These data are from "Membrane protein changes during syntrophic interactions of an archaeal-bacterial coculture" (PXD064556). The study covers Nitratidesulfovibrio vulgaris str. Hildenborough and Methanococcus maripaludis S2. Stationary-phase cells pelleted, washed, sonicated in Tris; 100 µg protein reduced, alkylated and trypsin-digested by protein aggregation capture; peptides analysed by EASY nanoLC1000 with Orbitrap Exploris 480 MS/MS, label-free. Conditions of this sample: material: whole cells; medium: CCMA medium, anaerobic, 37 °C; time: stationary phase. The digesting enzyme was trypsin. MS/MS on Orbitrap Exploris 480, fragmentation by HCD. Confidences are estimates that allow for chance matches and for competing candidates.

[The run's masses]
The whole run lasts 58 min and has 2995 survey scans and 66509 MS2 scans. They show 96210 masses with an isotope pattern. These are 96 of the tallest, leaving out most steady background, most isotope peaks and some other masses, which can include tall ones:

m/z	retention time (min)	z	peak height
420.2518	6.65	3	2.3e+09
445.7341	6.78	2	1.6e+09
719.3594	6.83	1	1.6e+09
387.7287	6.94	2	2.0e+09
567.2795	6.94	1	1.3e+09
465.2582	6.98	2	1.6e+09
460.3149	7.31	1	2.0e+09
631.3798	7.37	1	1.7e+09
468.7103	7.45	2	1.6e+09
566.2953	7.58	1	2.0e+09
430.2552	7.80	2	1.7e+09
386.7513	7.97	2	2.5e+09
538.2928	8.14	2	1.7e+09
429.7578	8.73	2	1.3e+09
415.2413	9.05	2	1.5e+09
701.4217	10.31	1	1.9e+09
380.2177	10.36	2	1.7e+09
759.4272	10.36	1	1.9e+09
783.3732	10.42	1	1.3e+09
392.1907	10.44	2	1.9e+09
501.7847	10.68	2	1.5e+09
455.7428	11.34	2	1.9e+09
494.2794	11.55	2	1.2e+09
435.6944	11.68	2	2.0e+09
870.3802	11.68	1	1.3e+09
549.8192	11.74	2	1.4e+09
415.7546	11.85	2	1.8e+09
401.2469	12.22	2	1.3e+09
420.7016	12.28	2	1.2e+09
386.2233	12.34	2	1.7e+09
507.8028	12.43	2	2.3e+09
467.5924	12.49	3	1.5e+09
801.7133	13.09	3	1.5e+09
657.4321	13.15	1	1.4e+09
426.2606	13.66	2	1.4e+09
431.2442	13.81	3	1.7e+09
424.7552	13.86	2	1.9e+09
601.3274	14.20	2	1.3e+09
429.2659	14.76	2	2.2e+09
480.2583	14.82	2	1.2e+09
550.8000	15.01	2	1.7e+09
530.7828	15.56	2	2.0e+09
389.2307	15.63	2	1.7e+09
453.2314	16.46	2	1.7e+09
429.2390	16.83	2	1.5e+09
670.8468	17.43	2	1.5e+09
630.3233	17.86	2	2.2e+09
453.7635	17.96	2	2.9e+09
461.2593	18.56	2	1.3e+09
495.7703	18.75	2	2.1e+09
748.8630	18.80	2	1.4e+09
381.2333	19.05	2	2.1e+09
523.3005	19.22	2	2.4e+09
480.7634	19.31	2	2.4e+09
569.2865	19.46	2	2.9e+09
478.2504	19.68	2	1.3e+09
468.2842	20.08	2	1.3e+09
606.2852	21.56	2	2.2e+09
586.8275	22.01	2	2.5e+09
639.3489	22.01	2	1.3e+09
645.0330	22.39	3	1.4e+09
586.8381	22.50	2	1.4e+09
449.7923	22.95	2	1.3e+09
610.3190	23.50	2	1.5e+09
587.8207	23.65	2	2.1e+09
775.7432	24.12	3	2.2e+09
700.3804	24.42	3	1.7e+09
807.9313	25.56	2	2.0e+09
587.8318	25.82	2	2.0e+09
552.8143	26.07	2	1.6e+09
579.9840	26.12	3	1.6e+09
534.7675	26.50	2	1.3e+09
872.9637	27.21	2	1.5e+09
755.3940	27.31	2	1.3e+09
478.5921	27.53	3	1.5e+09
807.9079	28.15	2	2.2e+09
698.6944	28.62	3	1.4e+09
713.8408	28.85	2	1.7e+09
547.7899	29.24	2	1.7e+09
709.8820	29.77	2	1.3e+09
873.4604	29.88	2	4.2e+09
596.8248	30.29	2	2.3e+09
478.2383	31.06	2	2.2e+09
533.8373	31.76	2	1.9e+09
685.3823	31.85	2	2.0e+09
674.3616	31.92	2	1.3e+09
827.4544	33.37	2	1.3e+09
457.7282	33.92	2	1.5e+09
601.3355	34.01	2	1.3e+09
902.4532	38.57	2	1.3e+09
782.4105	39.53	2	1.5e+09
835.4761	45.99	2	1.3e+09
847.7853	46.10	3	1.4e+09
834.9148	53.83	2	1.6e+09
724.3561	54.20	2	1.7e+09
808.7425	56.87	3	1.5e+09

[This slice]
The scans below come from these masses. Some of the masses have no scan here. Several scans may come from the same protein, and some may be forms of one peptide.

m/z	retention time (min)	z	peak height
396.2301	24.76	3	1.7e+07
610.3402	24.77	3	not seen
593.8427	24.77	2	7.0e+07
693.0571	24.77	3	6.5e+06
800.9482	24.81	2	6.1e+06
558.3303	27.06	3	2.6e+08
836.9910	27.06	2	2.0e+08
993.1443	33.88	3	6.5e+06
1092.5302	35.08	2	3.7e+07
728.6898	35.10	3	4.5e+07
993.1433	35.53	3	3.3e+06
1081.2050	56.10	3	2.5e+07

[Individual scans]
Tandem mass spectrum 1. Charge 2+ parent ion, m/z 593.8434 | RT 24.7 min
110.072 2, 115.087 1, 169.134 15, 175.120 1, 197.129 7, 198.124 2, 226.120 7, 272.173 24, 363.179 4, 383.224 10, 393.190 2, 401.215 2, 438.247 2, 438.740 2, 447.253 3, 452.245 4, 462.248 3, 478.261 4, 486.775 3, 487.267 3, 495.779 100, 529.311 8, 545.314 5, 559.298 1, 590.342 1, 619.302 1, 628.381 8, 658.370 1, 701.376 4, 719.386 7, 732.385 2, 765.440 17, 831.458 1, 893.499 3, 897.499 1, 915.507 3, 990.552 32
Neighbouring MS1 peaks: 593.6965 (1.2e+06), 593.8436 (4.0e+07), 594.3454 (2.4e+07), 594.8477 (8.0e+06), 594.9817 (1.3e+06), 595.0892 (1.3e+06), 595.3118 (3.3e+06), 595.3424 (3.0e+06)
What each peak is:
- y1, 175.120
- y2, 272.173
- y3, 401.215
- y4, 529.311
- y5, 628.381
- y6, 765.440
- y6++, 383.224
- y7, 893.499
- y7++, 447.253
- y8, 990.552
- y8++, 495.779
- y9++, 545.314
- b2, 197.129
- b5, 559.298
- b6, 658.370
- b8, 915.507
- y7-H2O++, 438.247
- y7-NH3++, 438.740
- y8-H2O++, 486.775
- y8-NH3++, 487.267
- b8-H2O, 897.499
- a2, 169.134
- int(PQ-CO), 198.124
- int(PQ), 226.120
- int(PQH), 363.179
- int(VPQH), 462.248
- int(PQHVK), 590.342
- int(PQHVKE), 719.386
- imm(H), 110.072
Match: PVPQHVKEPR - 99%
From: Sulfite reductase, dissimilatory-type subunit alpha (dsvA, P45574, Nitratidesulfovibrio vulgaris)

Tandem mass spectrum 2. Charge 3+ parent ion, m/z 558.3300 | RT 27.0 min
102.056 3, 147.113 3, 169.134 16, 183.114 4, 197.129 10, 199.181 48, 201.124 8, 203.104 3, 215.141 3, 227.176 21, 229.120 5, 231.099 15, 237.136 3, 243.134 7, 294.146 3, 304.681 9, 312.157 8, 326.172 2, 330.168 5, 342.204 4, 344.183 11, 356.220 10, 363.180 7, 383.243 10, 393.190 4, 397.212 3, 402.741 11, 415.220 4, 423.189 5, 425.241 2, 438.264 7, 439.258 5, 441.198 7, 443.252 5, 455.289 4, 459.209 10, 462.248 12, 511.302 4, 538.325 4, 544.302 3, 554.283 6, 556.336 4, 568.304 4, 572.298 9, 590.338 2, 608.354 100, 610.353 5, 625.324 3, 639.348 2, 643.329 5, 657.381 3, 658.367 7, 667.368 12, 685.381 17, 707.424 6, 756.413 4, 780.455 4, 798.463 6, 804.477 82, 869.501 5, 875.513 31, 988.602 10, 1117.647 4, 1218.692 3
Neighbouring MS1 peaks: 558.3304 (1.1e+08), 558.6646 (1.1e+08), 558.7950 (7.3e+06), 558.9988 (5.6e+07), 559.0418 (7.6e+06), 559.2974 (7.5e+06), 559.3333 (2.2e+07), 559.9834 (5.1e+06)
What each peak is:
- y1, 147.113
- y3, 383.243
- y4, 511.302
- y5, 608.354
- y5++, 304.681
- y6, 707.424
- y7, 804.477
- y7++, 402.741
- y8, 875.513
- y8++, 438.264
- y9, 988.602
- y10, 1117.647
- y11, 1218.692
- y14++, 780.455
- b2, 227.176
- b3, 356.220
- b4, 455.289
- b5, 556.336
- b6, 685.381
- b7, 798.463
- b8, 869.501
- b5-H2O, 538.325
- b6-H2O, 667.368
- a2, 199.181
- a6, 657.381
- int(PV-CO), 169.134
- int(VT-H2O), 183.114
- int(PV), 197.129
- int(VT), 201.124
- int(TE-CO), 203.104
- int(LE-CO), 215.141
- int(EV), 229.120
- int(TE), 231.099
- int(HV), 237.136
- int(LE), 243.134
- int(EVT-H2O), 312.157
- int(TEI-H2O), 326.172
- int(EVT), 330.168
- int(LEV), 342.204
- int(TEI), 344.183
- int(PQH), 363.180
- int(TEIA), 415.220
- int(LEVT), 443.252
- int(EVTE), 459.209
- int(VPQH), 462.248
- int(PVPQHV), 658.367
- imm(E), 102.056
Match: LLEVTEIAPVPQHVK - 99%
From: Sulfite reductase, dissimilatory-type subunit alpha (dsvA, P45574, Nitratidesulfovibrio vulgaris)

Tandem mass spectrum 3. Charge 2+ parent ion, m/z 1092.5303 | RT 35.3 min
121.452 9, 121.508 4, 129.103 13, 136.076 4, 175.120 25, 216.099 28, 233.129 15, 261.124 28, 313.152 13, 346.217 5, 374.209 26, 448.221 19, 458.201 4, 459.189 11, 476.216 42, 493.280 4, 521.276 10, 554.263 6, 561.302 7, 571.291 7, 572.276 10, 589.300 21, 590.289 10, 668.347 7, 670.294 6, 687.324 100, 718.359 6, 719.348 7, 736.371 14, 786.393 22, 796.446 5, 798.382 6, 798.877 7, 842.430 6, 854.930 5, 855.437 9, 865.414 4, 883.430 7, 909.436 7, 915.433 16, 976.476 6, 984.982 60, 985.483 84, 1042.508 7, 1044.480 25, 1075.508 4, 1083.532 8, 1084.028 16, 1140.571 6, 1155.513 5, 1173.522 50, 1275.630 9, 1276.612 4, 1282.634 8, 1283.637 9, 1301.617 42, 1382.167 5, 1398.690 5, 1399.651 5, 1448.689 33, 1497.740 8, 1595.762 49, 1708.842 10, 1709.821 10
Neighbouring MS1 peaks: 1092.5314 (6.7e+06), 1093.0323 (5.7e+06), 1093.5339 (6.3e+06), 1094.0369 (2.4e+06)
What each peak is:
- y1, 175.120
- y6, 687.324
- y7, 786.393
- y8, 915.433
- y9, 1044.480
- y10, 1173.522
- y11, 1301.617
- y12, 1448.689
- y13, 1595.762
- y13++, 798.382
- y16++, 984.982
- b2, 216.099
- b3, 313.152
- b4, 476.216
- b5, 589.300
- b6, 736.371
- b9, 1140.571
- b12, 1497.740
- b15, 1708.842
- y6-NH3, 670.294
- y10-H2O, 1155.513
- y16-NH3++, 976.476
- b4-H2O, 458.201
- b4-NH3, 459.189
- b5-H2O, 571.291
- b5-NH3, 572.276
- b6-H2O, 718.359
- b6-NH3, 719.348
- a4, 448.221
- a5, 561.302
- p-H2O++, 1083.532
- int(PY-CO), 233.129
- int(PY), 261.124
- int(PYI), 374.209
- int(PYIF), 521.276
- int(PYIFF), 668.347
- int(PYIFFK), 796.446
- imm(Y), 136.076
- y13++ M+1, 798.877
- y16++ M+1, 985.483
- p-H2O++ M+1, 1084.028
Match: TNPYIFFKEEEVPGGWDR - 99%
From: Sulfite reductase, dissimilatory-type subunit alpha (dsvA, P45574, Nitratidesulfovibrio vulgaris)

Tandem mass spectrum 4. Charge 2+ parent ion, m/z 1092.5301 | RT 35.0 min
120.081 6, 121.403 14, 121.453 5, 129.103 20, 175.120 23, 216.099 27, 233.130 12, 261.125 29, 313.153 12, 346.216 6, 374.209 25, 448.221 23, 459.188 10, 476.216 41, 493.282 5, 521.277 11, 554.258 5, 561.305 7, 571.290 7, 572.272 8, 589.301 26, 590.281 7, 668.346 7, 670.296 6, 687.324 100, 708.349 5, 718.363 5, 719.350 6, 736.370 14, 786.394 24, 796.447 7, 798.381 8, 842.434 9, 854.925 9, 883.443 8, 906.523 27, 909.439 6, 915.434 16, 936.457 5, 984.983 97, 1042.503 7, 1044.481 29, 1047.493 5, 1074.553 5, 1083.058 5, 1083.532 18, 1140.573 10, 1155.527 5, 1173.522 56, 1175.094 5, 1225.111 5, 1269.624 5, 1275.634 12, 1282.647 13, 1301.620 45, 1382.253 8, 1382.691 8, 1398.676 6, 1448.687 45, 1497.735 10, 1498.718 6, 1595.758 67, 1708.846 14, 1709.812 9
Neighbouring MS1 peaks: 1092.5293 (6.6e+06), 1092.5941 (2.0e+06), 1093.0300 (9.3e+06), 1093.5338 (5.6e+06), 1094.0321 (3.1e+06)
Same precursor as scan 3 and at about the same time. Recurring here: that scan's y8, y9, y10, y11, y12, y13, y13++ and y16++.
What each peak is:
- y1, 175.120
- y6, 687.324
- y7, 786.394
- y8, 915.434
- y9, 1044.481
- y10, 1173.522
- y11, 1301.620
- y12, 1448.687
- y13, 1595.758
- y13++, 798.381
- y15++, 936.457
- y16++, 984.983
- b2, 216.099
- b3, 313.153
- b4, 476.216
- b5, 589.301
- b6, 736.370
- b7, 883.443
- b9, 1140.573
- b10, 1269.624
- b11, 1398.676
- b12, 1497.735
- b15, 1708.846
- b15++, 854.925
- y6-NH3, 670.296
- b4-NH3, 459.188
- b5-H2O, 571.290
- b5-NH3, 572.272
- b6-H2O, 718.363
- b6-NH3, 719.350
- a4, 448.221
- a5, 561.305
- p-H2O++, 1083.532
- int(PY-CO), 233.130
- int(PY), 261.125
- int(PYI), 374.209
- int(PYIF), 521.277
- int(PYIFF), 668.346
- int(PYIFFK), 796.447
- imm(F), 120.081
Match: TNPYIFFKEEEVPGGWDR - 99%
From: Sulfite reductase, dissimilatory-type subunit alpha (dsvA, P45574, Nitratidesulfovibrio vulgaris)

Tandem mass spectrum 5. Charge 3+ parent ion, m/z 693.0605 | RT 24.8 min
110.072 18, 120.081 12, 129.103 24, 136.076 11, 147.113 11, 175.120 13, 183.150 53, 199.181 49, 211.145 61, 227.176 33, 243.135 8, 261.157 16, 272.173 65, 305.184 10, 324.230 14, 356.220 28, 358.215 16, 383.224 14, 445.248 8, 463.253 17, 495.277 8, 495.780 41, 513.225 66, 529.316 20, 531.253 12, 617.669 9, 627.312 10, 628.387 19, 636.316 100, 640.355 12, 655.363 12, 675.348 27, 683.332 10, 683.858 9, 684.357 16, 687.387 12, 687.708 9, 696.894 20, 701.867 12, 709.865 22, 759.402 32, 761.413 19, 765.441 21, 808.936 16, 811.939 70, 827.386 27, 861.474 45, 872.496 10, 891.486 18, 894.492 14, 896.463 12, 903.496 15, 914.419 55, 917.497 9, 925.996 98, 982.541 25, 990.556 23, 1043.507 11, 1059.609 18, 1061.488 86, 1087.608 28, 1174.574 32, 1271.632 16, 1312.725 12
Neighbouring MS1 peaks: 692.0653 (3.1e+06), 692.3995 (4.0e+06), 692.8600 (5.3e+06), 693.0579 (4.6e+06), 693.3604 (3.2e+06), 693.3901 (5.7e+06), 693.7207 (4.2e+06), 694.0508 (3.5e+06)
What each peak is: nothing assigned
Match: unassigned

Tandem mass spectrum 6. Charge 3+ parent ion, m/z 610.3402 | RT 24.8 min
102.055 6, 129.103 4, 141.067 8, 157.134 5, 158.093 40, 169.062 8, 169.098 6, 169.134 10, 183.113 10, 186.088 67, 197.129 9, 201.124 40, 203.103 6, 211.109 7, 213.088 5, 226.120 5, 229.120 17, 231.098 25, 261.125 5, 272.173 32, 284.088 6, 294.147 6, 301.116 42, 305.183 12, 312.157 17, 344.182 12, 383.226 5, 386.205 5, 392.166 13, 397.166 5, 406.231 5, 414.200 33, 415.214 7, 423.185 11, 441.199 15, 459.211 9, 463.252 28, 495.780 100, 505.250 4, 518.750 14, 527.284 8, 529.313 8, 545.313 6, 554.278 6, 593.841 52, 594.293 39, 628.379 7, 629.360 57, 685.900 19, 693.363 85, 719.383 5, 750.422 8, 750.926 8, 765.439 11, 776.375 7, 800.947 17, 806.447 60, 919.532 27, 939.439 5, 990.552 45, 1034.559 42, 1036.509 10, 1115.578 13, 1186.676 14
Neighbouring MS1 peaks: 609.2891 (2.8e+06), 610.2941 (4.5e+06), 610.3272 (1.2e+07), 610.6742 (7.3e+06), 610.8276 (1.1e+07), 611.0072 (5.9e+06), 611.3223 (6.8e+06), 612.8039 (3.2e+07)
Relative to scan 1, the neutral mass is about 642.33 Da heavier. The peaks in common include scan 1's y2, y4, y5, y6, y6++, y8, y8++ and y9++.
What each peak is:
- y2, 272.173
- y4, 529.313
- y5, 628.379
- y6, 765.439
- y6++, 383.226
- y8, 990.552
- y8++, 495.780
- y9++, 545.313
- y10, 1186.676
- y10++, 593.841
- y11++, 629.360
- y12++, 685.900
- y13++, 750.422
- y14++, 800.947
- b2, 229.120
- b4, 459.211
- y1-NH3, 158.093
- b2-H2O, 211.109
- b3-H2O, 312.157
- b4-H2O, 441.199
- a1, 102.055
- a2, 201.124
- int(AP), 169.098
- int(PV-CO), 169.134
- int(PV), 197.129
- int(TE-CO), 203.103
- int(TE-H2O), 213.088
- int(PQ), 226.120
- int(TE), 231.098
- int(TEI), 344.182
- int(PQHVKE), 719.383
- y13++ M+1, 750.926
Match: EVTEIAPVPQHVKEPR - 99%
From: Sulfite reductase, dissimilatory-type subunit alpha (dsvA, P45574, Nitratidesulfovibrio vulgaris)

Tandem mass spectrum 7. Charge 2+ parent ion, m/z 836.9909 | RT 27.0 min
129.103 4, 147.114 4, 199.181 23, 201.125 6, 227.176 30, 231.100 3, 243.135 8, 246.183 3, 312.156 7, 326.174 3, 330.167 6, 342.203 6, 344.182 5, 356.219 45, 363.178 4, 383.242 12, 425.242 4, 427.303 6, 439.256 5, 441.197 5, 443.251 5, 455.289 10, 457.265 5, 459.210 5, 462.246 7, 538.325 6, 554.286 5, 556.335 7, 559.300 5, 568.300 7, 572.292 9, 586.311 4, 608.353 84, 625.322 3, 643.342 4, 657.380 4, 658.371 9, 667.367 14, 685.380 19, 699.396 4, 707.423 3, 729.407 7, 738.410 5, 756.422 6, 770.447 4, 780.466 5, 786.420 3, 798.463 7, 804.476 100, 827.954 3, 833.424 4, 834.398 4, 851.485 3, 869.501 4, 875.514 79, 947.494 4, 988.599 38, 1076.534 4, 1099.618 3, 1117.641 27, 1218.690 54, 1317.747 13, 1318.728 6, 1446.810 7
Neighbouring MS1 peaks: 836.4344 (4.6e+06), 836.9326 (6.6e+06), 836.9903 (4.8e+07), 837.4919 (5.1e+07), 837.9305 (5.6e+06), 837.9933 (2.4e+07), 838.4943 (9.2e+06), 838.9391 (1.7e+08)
The same neutral mass as scan 2, in a different charge state and at about the same time. Shared peaks include that scan's y3, y5, y6, y7, y8, y9, y10 and y11.
What each peak is:
- y1, 147.114
- y2, 246.183
- y3, 383.242
- y5, 608.353
- y6, 707.423
- y7, 804.476
- y8, 875.514
- y9, 988.599
- y10, 1117.641
- y11, 1218.690
- y12, 1317.747
- y13, 1446.810
- b2, 227.176
- b3, 356.219
- b4, 455.289
- b5, 556.335
- b6, 685.380
- b7, 798.463
- b8, 869.501
- y1-H2O, 129.103
- b5-H2O, 538.325
- b6-H2O, 667.367
- b8-H2O, 851.485
- a2, 199.181
- int(VT), 201.125
- int(TE), 231.100
- int(LE), 243.135
- int(EVT-H2O), 312.156
- int(TEI-H2O), 326.174
- int(EVT), 330.167
- int(LEV), 342.203
- int(TEI), 344.182
- int(PQH), 363.178
- int(LEVT), 443.251
- int(EVTE), 459.210
- int(VPQH), 462.246
- int(PVPQH), 559.300
- int(PVPQHV), 658.371
Match: LLEVTEIAPVPQHVK - 99%
From: Sulfite reductase, dissimilatory-type subunit alpha (dsvA, P45574, Nitratidesulfovibrio vulgaris)

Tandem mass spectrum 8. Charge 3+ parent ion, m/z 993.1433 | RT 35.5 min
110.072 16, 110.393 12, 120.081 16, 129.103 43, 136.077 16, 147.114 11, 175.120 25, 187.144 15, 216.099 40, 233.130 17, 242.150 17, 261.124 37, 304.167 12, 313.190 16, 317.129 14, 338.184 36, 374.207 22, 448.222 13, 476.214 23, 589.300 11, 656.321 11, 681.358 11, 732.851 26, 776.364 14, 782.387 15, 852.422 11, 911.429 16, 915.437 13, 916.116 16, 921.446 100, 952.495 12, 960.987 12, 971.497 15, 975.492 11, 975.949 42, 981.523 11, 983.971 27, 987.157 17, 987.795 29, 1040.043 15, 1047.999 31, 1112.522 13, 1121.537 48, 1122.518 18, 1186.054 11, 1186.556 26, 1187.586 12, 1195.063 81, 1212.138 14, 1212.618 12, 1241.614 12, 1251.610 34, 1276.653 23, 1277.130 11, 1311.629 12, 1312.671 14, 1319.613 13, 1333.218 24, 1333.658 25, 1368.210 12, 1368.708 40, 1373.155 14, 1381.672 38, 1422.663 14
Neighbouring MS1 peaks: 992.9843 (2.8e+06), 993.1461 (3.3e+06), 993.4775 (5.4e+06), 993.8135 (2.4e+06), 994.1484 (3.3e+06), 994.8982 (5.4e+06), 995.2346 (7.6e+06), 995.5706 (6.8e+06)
What each peak is: nothing assigned
Match: not identified

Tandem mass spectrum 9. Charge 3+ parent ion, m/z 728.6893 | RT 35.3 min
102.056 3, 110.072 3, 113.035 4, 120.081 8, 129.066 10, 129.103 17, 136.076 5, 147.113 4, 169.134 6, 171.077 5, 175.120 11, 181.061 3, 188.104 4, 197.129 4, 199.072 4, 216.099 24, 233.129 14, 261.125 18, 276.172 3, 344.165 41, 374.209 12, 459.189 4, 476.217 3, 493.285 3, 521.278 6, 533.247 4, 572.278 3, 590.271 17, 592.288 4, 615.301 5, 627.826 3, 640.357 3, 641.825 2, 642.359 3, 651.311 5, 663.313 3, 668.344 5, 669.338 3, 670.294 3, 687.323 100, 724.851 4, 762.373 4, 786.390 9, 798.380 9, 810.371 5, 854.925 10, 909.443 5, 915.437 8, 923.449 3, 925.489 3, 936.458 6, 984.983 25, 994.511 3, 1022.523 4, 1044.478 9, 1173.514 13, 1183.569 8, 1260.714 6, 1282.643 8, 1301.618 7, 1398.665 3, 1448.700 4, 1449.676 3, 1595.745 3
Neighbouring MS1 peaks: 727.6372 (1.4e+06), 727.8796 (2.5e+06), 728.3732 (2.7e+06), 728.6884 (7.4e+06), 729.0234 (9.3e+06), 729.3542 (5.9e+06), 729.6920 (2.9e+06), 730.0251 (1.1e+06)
The same neutral mass as scan 3, in a different charge state and at about the same time. Shared peaks include that scan's y8, y9, y10, y11, y12, y13, y13++ and y16++.
What each peak is:
- y1, 175.120
- y4, 533.247
- y5, 590.271
- y6, 687.323
- y6++, 344.165
- y7, 786.390
- y8, 915.437
- y9, 1044.478
- y10, 1173.514
- y11, 1301.618
- y11++, 651.311
- y12, 1448.700
- y12++, 724.851
- y13, 1595.745
- y13++, 798.380
- y15++, 936.458
- y16++, 984.983
- b2, 216.099
- b4, 476.217
- b11, 1398.665
- b15++, 854.925
- y6-NH3, 670.294
- b2-NH3, 199.072
- b4-NH3, 459.189
- b5-NH3, 572.278
- b8-NH3, 994.511
- a2, 188.104
- int(VP-CO), 169.134
- int(VP), 197.129
- int(PY-CO), 233.129
- int(PY), 261.125
- int(FK), 276.172
- int(PYI), 374.209
- int(PYIF), 521.278
- int(PYIFF), 668.344
- imm(E), 102.056
- imm(F), 120.081
- imm(Y), 136.076
Match: TNPYIFFKEEEVPGGWDR - 99%
From: Sulfite reductase, dissimilatory-type subunit alpha (dsvA, P45574, Nitratidesulfovibrio vulgaris)

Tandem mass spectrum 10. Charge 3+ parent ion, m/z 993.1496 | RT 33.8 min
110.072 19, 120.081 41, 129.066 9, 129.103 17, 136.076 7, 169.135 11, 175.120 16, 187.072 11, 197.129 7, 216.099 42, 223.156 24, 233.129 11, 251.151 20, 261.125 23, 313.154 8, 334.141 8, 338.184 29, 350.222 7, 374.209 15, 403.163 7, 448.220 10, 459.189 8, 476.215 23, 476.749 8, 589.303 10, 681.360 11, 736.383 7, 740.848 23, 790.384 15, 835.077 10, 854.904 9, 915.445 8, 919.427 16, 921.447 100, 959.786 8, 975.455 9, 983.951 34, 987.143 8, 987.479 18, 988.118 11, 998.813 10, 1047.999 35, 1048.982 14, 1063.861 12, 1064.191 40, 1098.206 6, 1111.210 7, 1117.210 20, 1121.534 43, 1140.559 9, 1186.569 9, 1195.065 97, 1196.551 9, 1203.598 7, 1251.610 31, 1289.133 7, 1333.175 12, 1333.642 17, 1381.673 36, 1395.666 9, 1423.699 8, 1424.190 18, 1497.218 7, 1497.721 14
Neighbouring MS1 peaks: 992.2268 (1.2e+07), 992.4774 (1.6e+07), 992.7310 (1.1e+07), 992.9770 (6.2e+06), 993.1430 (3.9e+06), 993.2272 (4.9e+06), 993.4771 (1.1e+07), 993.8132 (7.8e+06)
Compared with scan 9, the neutral mass is about 793.38 Da heavier. The peaks in common include scan 9's b2, b4 and y1. Moved by the same mass, divided by the ion's charge: scan 9's y6++ to 740.848 (y12++ here), y11++ to 1047.999 (y17++ here), y12++ to 1121.534 (y18++ here), y13++ to 1195.065 (y19++ here), y16++ to 1381.673 (y22++ here).
What each peak is:
- y1, 175.120
- y2, 338.184
- y5, 681.360
- y7++, 476.749
- y12++, 740.848
- y13++, 790.384
- y14++, 854.904
- y15++, 919.427
- y16++, 983.951
- y17++, 1047.999
- y18++, 1121.534
- y19++, 1195.065
- y20++, 1251.610
- y22++, 1381.673
- y22+++, 921.447
- b2, 216.099
- b3, 313.154
- b4, 476.215
- b5, 589.303
- b12, 1497.721
- b4-NH3, 459.189
- a4, 448.220
- p-H2O+++, 987.143
- p-NH3+++, 987.479
- int(PY-CO), 233.129
- int(PY), 261.125
- int(PYI), 374.209
- imm(F), 120.081
- imm(Y), 136.076
Match: TNPYIFFKEEEVP[Oxidation]GGWDRDITEYR - 55%; or TNPYIFFKEEEVPGGW[Oxidation]DRDITEYR - 20%
Same sequence; the site is what is uncertain.
From: Sulfite reductase, dissimilatory-type subunit alpha (dsvA, P45574, Nitratidesulfovibrio vulgaris), if the peptide is right

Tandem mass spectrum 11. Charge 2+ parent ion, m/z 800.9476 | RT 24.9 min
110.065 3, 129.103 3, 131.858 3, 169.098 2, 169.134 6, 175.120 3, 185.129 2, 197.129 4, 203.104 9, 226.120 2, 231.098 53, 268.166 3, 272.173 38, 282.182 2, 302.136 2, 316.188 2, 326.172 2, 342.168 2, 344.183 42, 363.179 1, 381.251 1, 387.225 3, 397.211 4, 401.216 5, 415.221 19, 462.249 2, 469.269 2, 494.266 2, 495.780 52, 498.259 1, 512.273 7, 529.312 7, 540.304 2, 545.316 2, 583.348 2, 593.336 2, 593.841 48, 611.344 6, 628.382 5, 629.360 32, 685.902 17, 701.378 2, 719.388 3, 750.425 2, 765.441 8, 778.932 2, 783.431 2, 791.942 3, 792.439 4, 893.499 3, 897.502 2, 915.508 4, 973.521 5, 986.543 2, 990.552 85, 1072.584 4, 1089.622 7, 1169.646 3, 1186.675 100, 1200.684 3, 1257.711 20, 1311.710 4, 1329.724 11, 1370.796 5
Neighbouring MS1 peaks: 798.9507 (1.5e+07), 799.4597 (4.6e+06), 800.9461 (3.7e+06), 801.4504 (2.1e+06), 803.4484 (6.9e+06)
Against scan 6, the neutral mass is about 228.12 Da lighter. The peaks in common include scan 6's y8, y8++, y9++, y10, y10++, y11++, y12++ and y13++. Moved by the same mass: that scan's b4 to 231.098 (b2 here).
What each peak is:
- y1, 175.120
- y2, 272.173
- y3, 401.216
- y4, 529.312
- y5, 628.382
- y6, 765.441
- y7, 893.499
- y8, 990.552
- y8++, 495.780
- y9, 1089.622
- y9++, 545.316
- y10, 1186.675
- y10++, 593.841
- y11, 1257.711
- y11++, 629.360
- y12, 1370.796
- y12++, 685.902
- y13++, 750.425
- b2, 231.098
- b3, 344.183
- b4, 415.221
- b5, 512.273
- b6, 611.344
- b9, 973.521
- b10, 1072.584
- b11, 1200.684
- b12, 1329.724
- y10-NH3, 1169.646
- b3-H2O, 326.172
- b4-H2O, 397.211
- b5-H2O, 494.266
- b6-H2O, 593.336
- b12-H2O, 1311.710
- a2, 203.104
- a3, 316.188
- a4, 387.225
- a6, 583.348
- p-H2O++, 791.942
- p-NH3++, 792.439
- int(AP), 169.098
- int(PV-CO), 169.134
- int(IA), 185.129
- int(PV), 197.129
- int(PQ), 226.120
- int(APV), 268.166
- int(IAP), 282.182
- int(PQH), 363.179
- int(IAPV), 381.251
- int(VPQH), 462.249
- int(PQHVKE), 719.388
Match: TEIAPVPQHVKEPR - 99%
From: Sulfite reductase, dissimilatory-type subunit alpha (dsvA, P45574, Nitratidesulfovibrio vulgaris)

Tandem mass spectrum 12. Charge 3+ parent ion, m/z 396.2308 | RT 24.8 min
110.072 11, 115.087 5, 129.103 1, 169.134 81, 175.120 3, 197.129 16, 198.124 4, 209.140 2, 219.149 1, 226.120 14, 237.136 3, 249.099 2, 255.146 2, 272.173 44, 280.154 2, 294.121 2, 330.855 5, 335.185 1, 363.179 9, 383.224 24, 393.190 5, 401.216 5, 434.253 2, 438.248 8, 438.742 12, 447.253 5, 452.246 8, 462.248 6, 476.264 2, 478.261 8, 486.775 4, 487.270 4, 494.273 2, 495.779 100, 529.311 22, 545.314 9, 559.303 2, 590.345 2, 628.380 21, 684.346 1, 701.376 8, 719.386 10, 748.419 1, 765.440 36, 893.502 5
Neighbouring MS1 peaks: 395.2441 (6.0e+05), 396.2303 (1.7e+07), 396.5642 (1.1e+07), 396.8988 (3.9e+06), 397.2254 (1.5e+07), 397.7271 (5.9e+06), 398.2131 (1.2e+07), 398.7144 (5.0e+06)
Same neutral mass as scan 1, in a different charge state and at about the same time. The peaks in common include that scan's y4, y5, y6, y6++, y7, y7++, y8++ and y9++.
What each peak is:
- y1, 175.120
- y2, 272.173
- y3, 401.216
- y4, 529.311
- y5, 628.380
- y6, 765.440
- y6++, 383.224
- y7, 893.502
- y7++, 447.253
- y8++, 495.779
- y8+++, 330.855
- y9++, 545.314
- b2, 197.129
- b5, 559.303
- b5++, 280.154
- y2-NH3, 255.146
- y6-NH3, 748.419
- y7-H2O++, 438.248
- y7-NH3++, 438.742
- y8-H2O++, 486.775
- y8-NH3++, 487.270
- a2, 169.134
- int(PQ-CO), 198.124
- int(HV-CO), 209.140
- int(PQ), 226.120
- int(HV), 237.136
- int(PQH), 363.179
- int(VPQH), 462.248
- int(HVKE), 494.273
- int(PQHVK), 590.345
- int(PQHVKE), 719.386
- imm(H), 110.072
Match: PVPQHVKEPR - 99%
From: Sulfite reductase, dissimilatory-type subunit alpha (dsvA, P45574, Nitratidesulfovibrio vulgaris)

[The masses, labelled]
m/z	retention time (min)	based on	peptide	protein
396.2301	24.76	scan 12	PVPQHVKEPR	dsvA
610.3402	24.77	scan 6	EVTEIAPVPQHVKEPR	dsvA
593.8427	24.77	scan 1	PVPQHVKEPR	dsvA
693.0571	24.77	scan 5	unlabelled	-
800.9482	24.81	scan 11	TEIAPVPQHVKEPR	dsvA
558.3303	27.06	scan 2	LLEVTEIAPVPQHVK	dsvA
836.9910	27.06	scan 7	LLEVTEIAPVPQHVK	dsvA
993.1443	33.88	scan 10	TNPYIFFKEEEVP[Oxidation]GGWDRDITEYR (uncertain)	dsvA, if the peptide is right
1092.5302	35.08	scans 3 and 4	TNPYIFFKEEEVPGGWDR	dsvA
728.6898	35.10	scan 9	TNPYIFFKEEEVPGGWDR	dsvA
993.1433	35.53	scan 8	unlabelled	-
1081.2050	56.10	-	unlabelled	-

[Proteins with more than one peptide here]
- Scans 1, 2, 3, 4, 6, 7, 9, 11 and 12: 5 peptides of Sulfite reductase, dissimilatory-type subunit alpha (dsvA, P45574, Nitratidesulfovibrio vulgaris). These scans cover residues 391-426 of its 437 residues. Scan 10 may belong here too.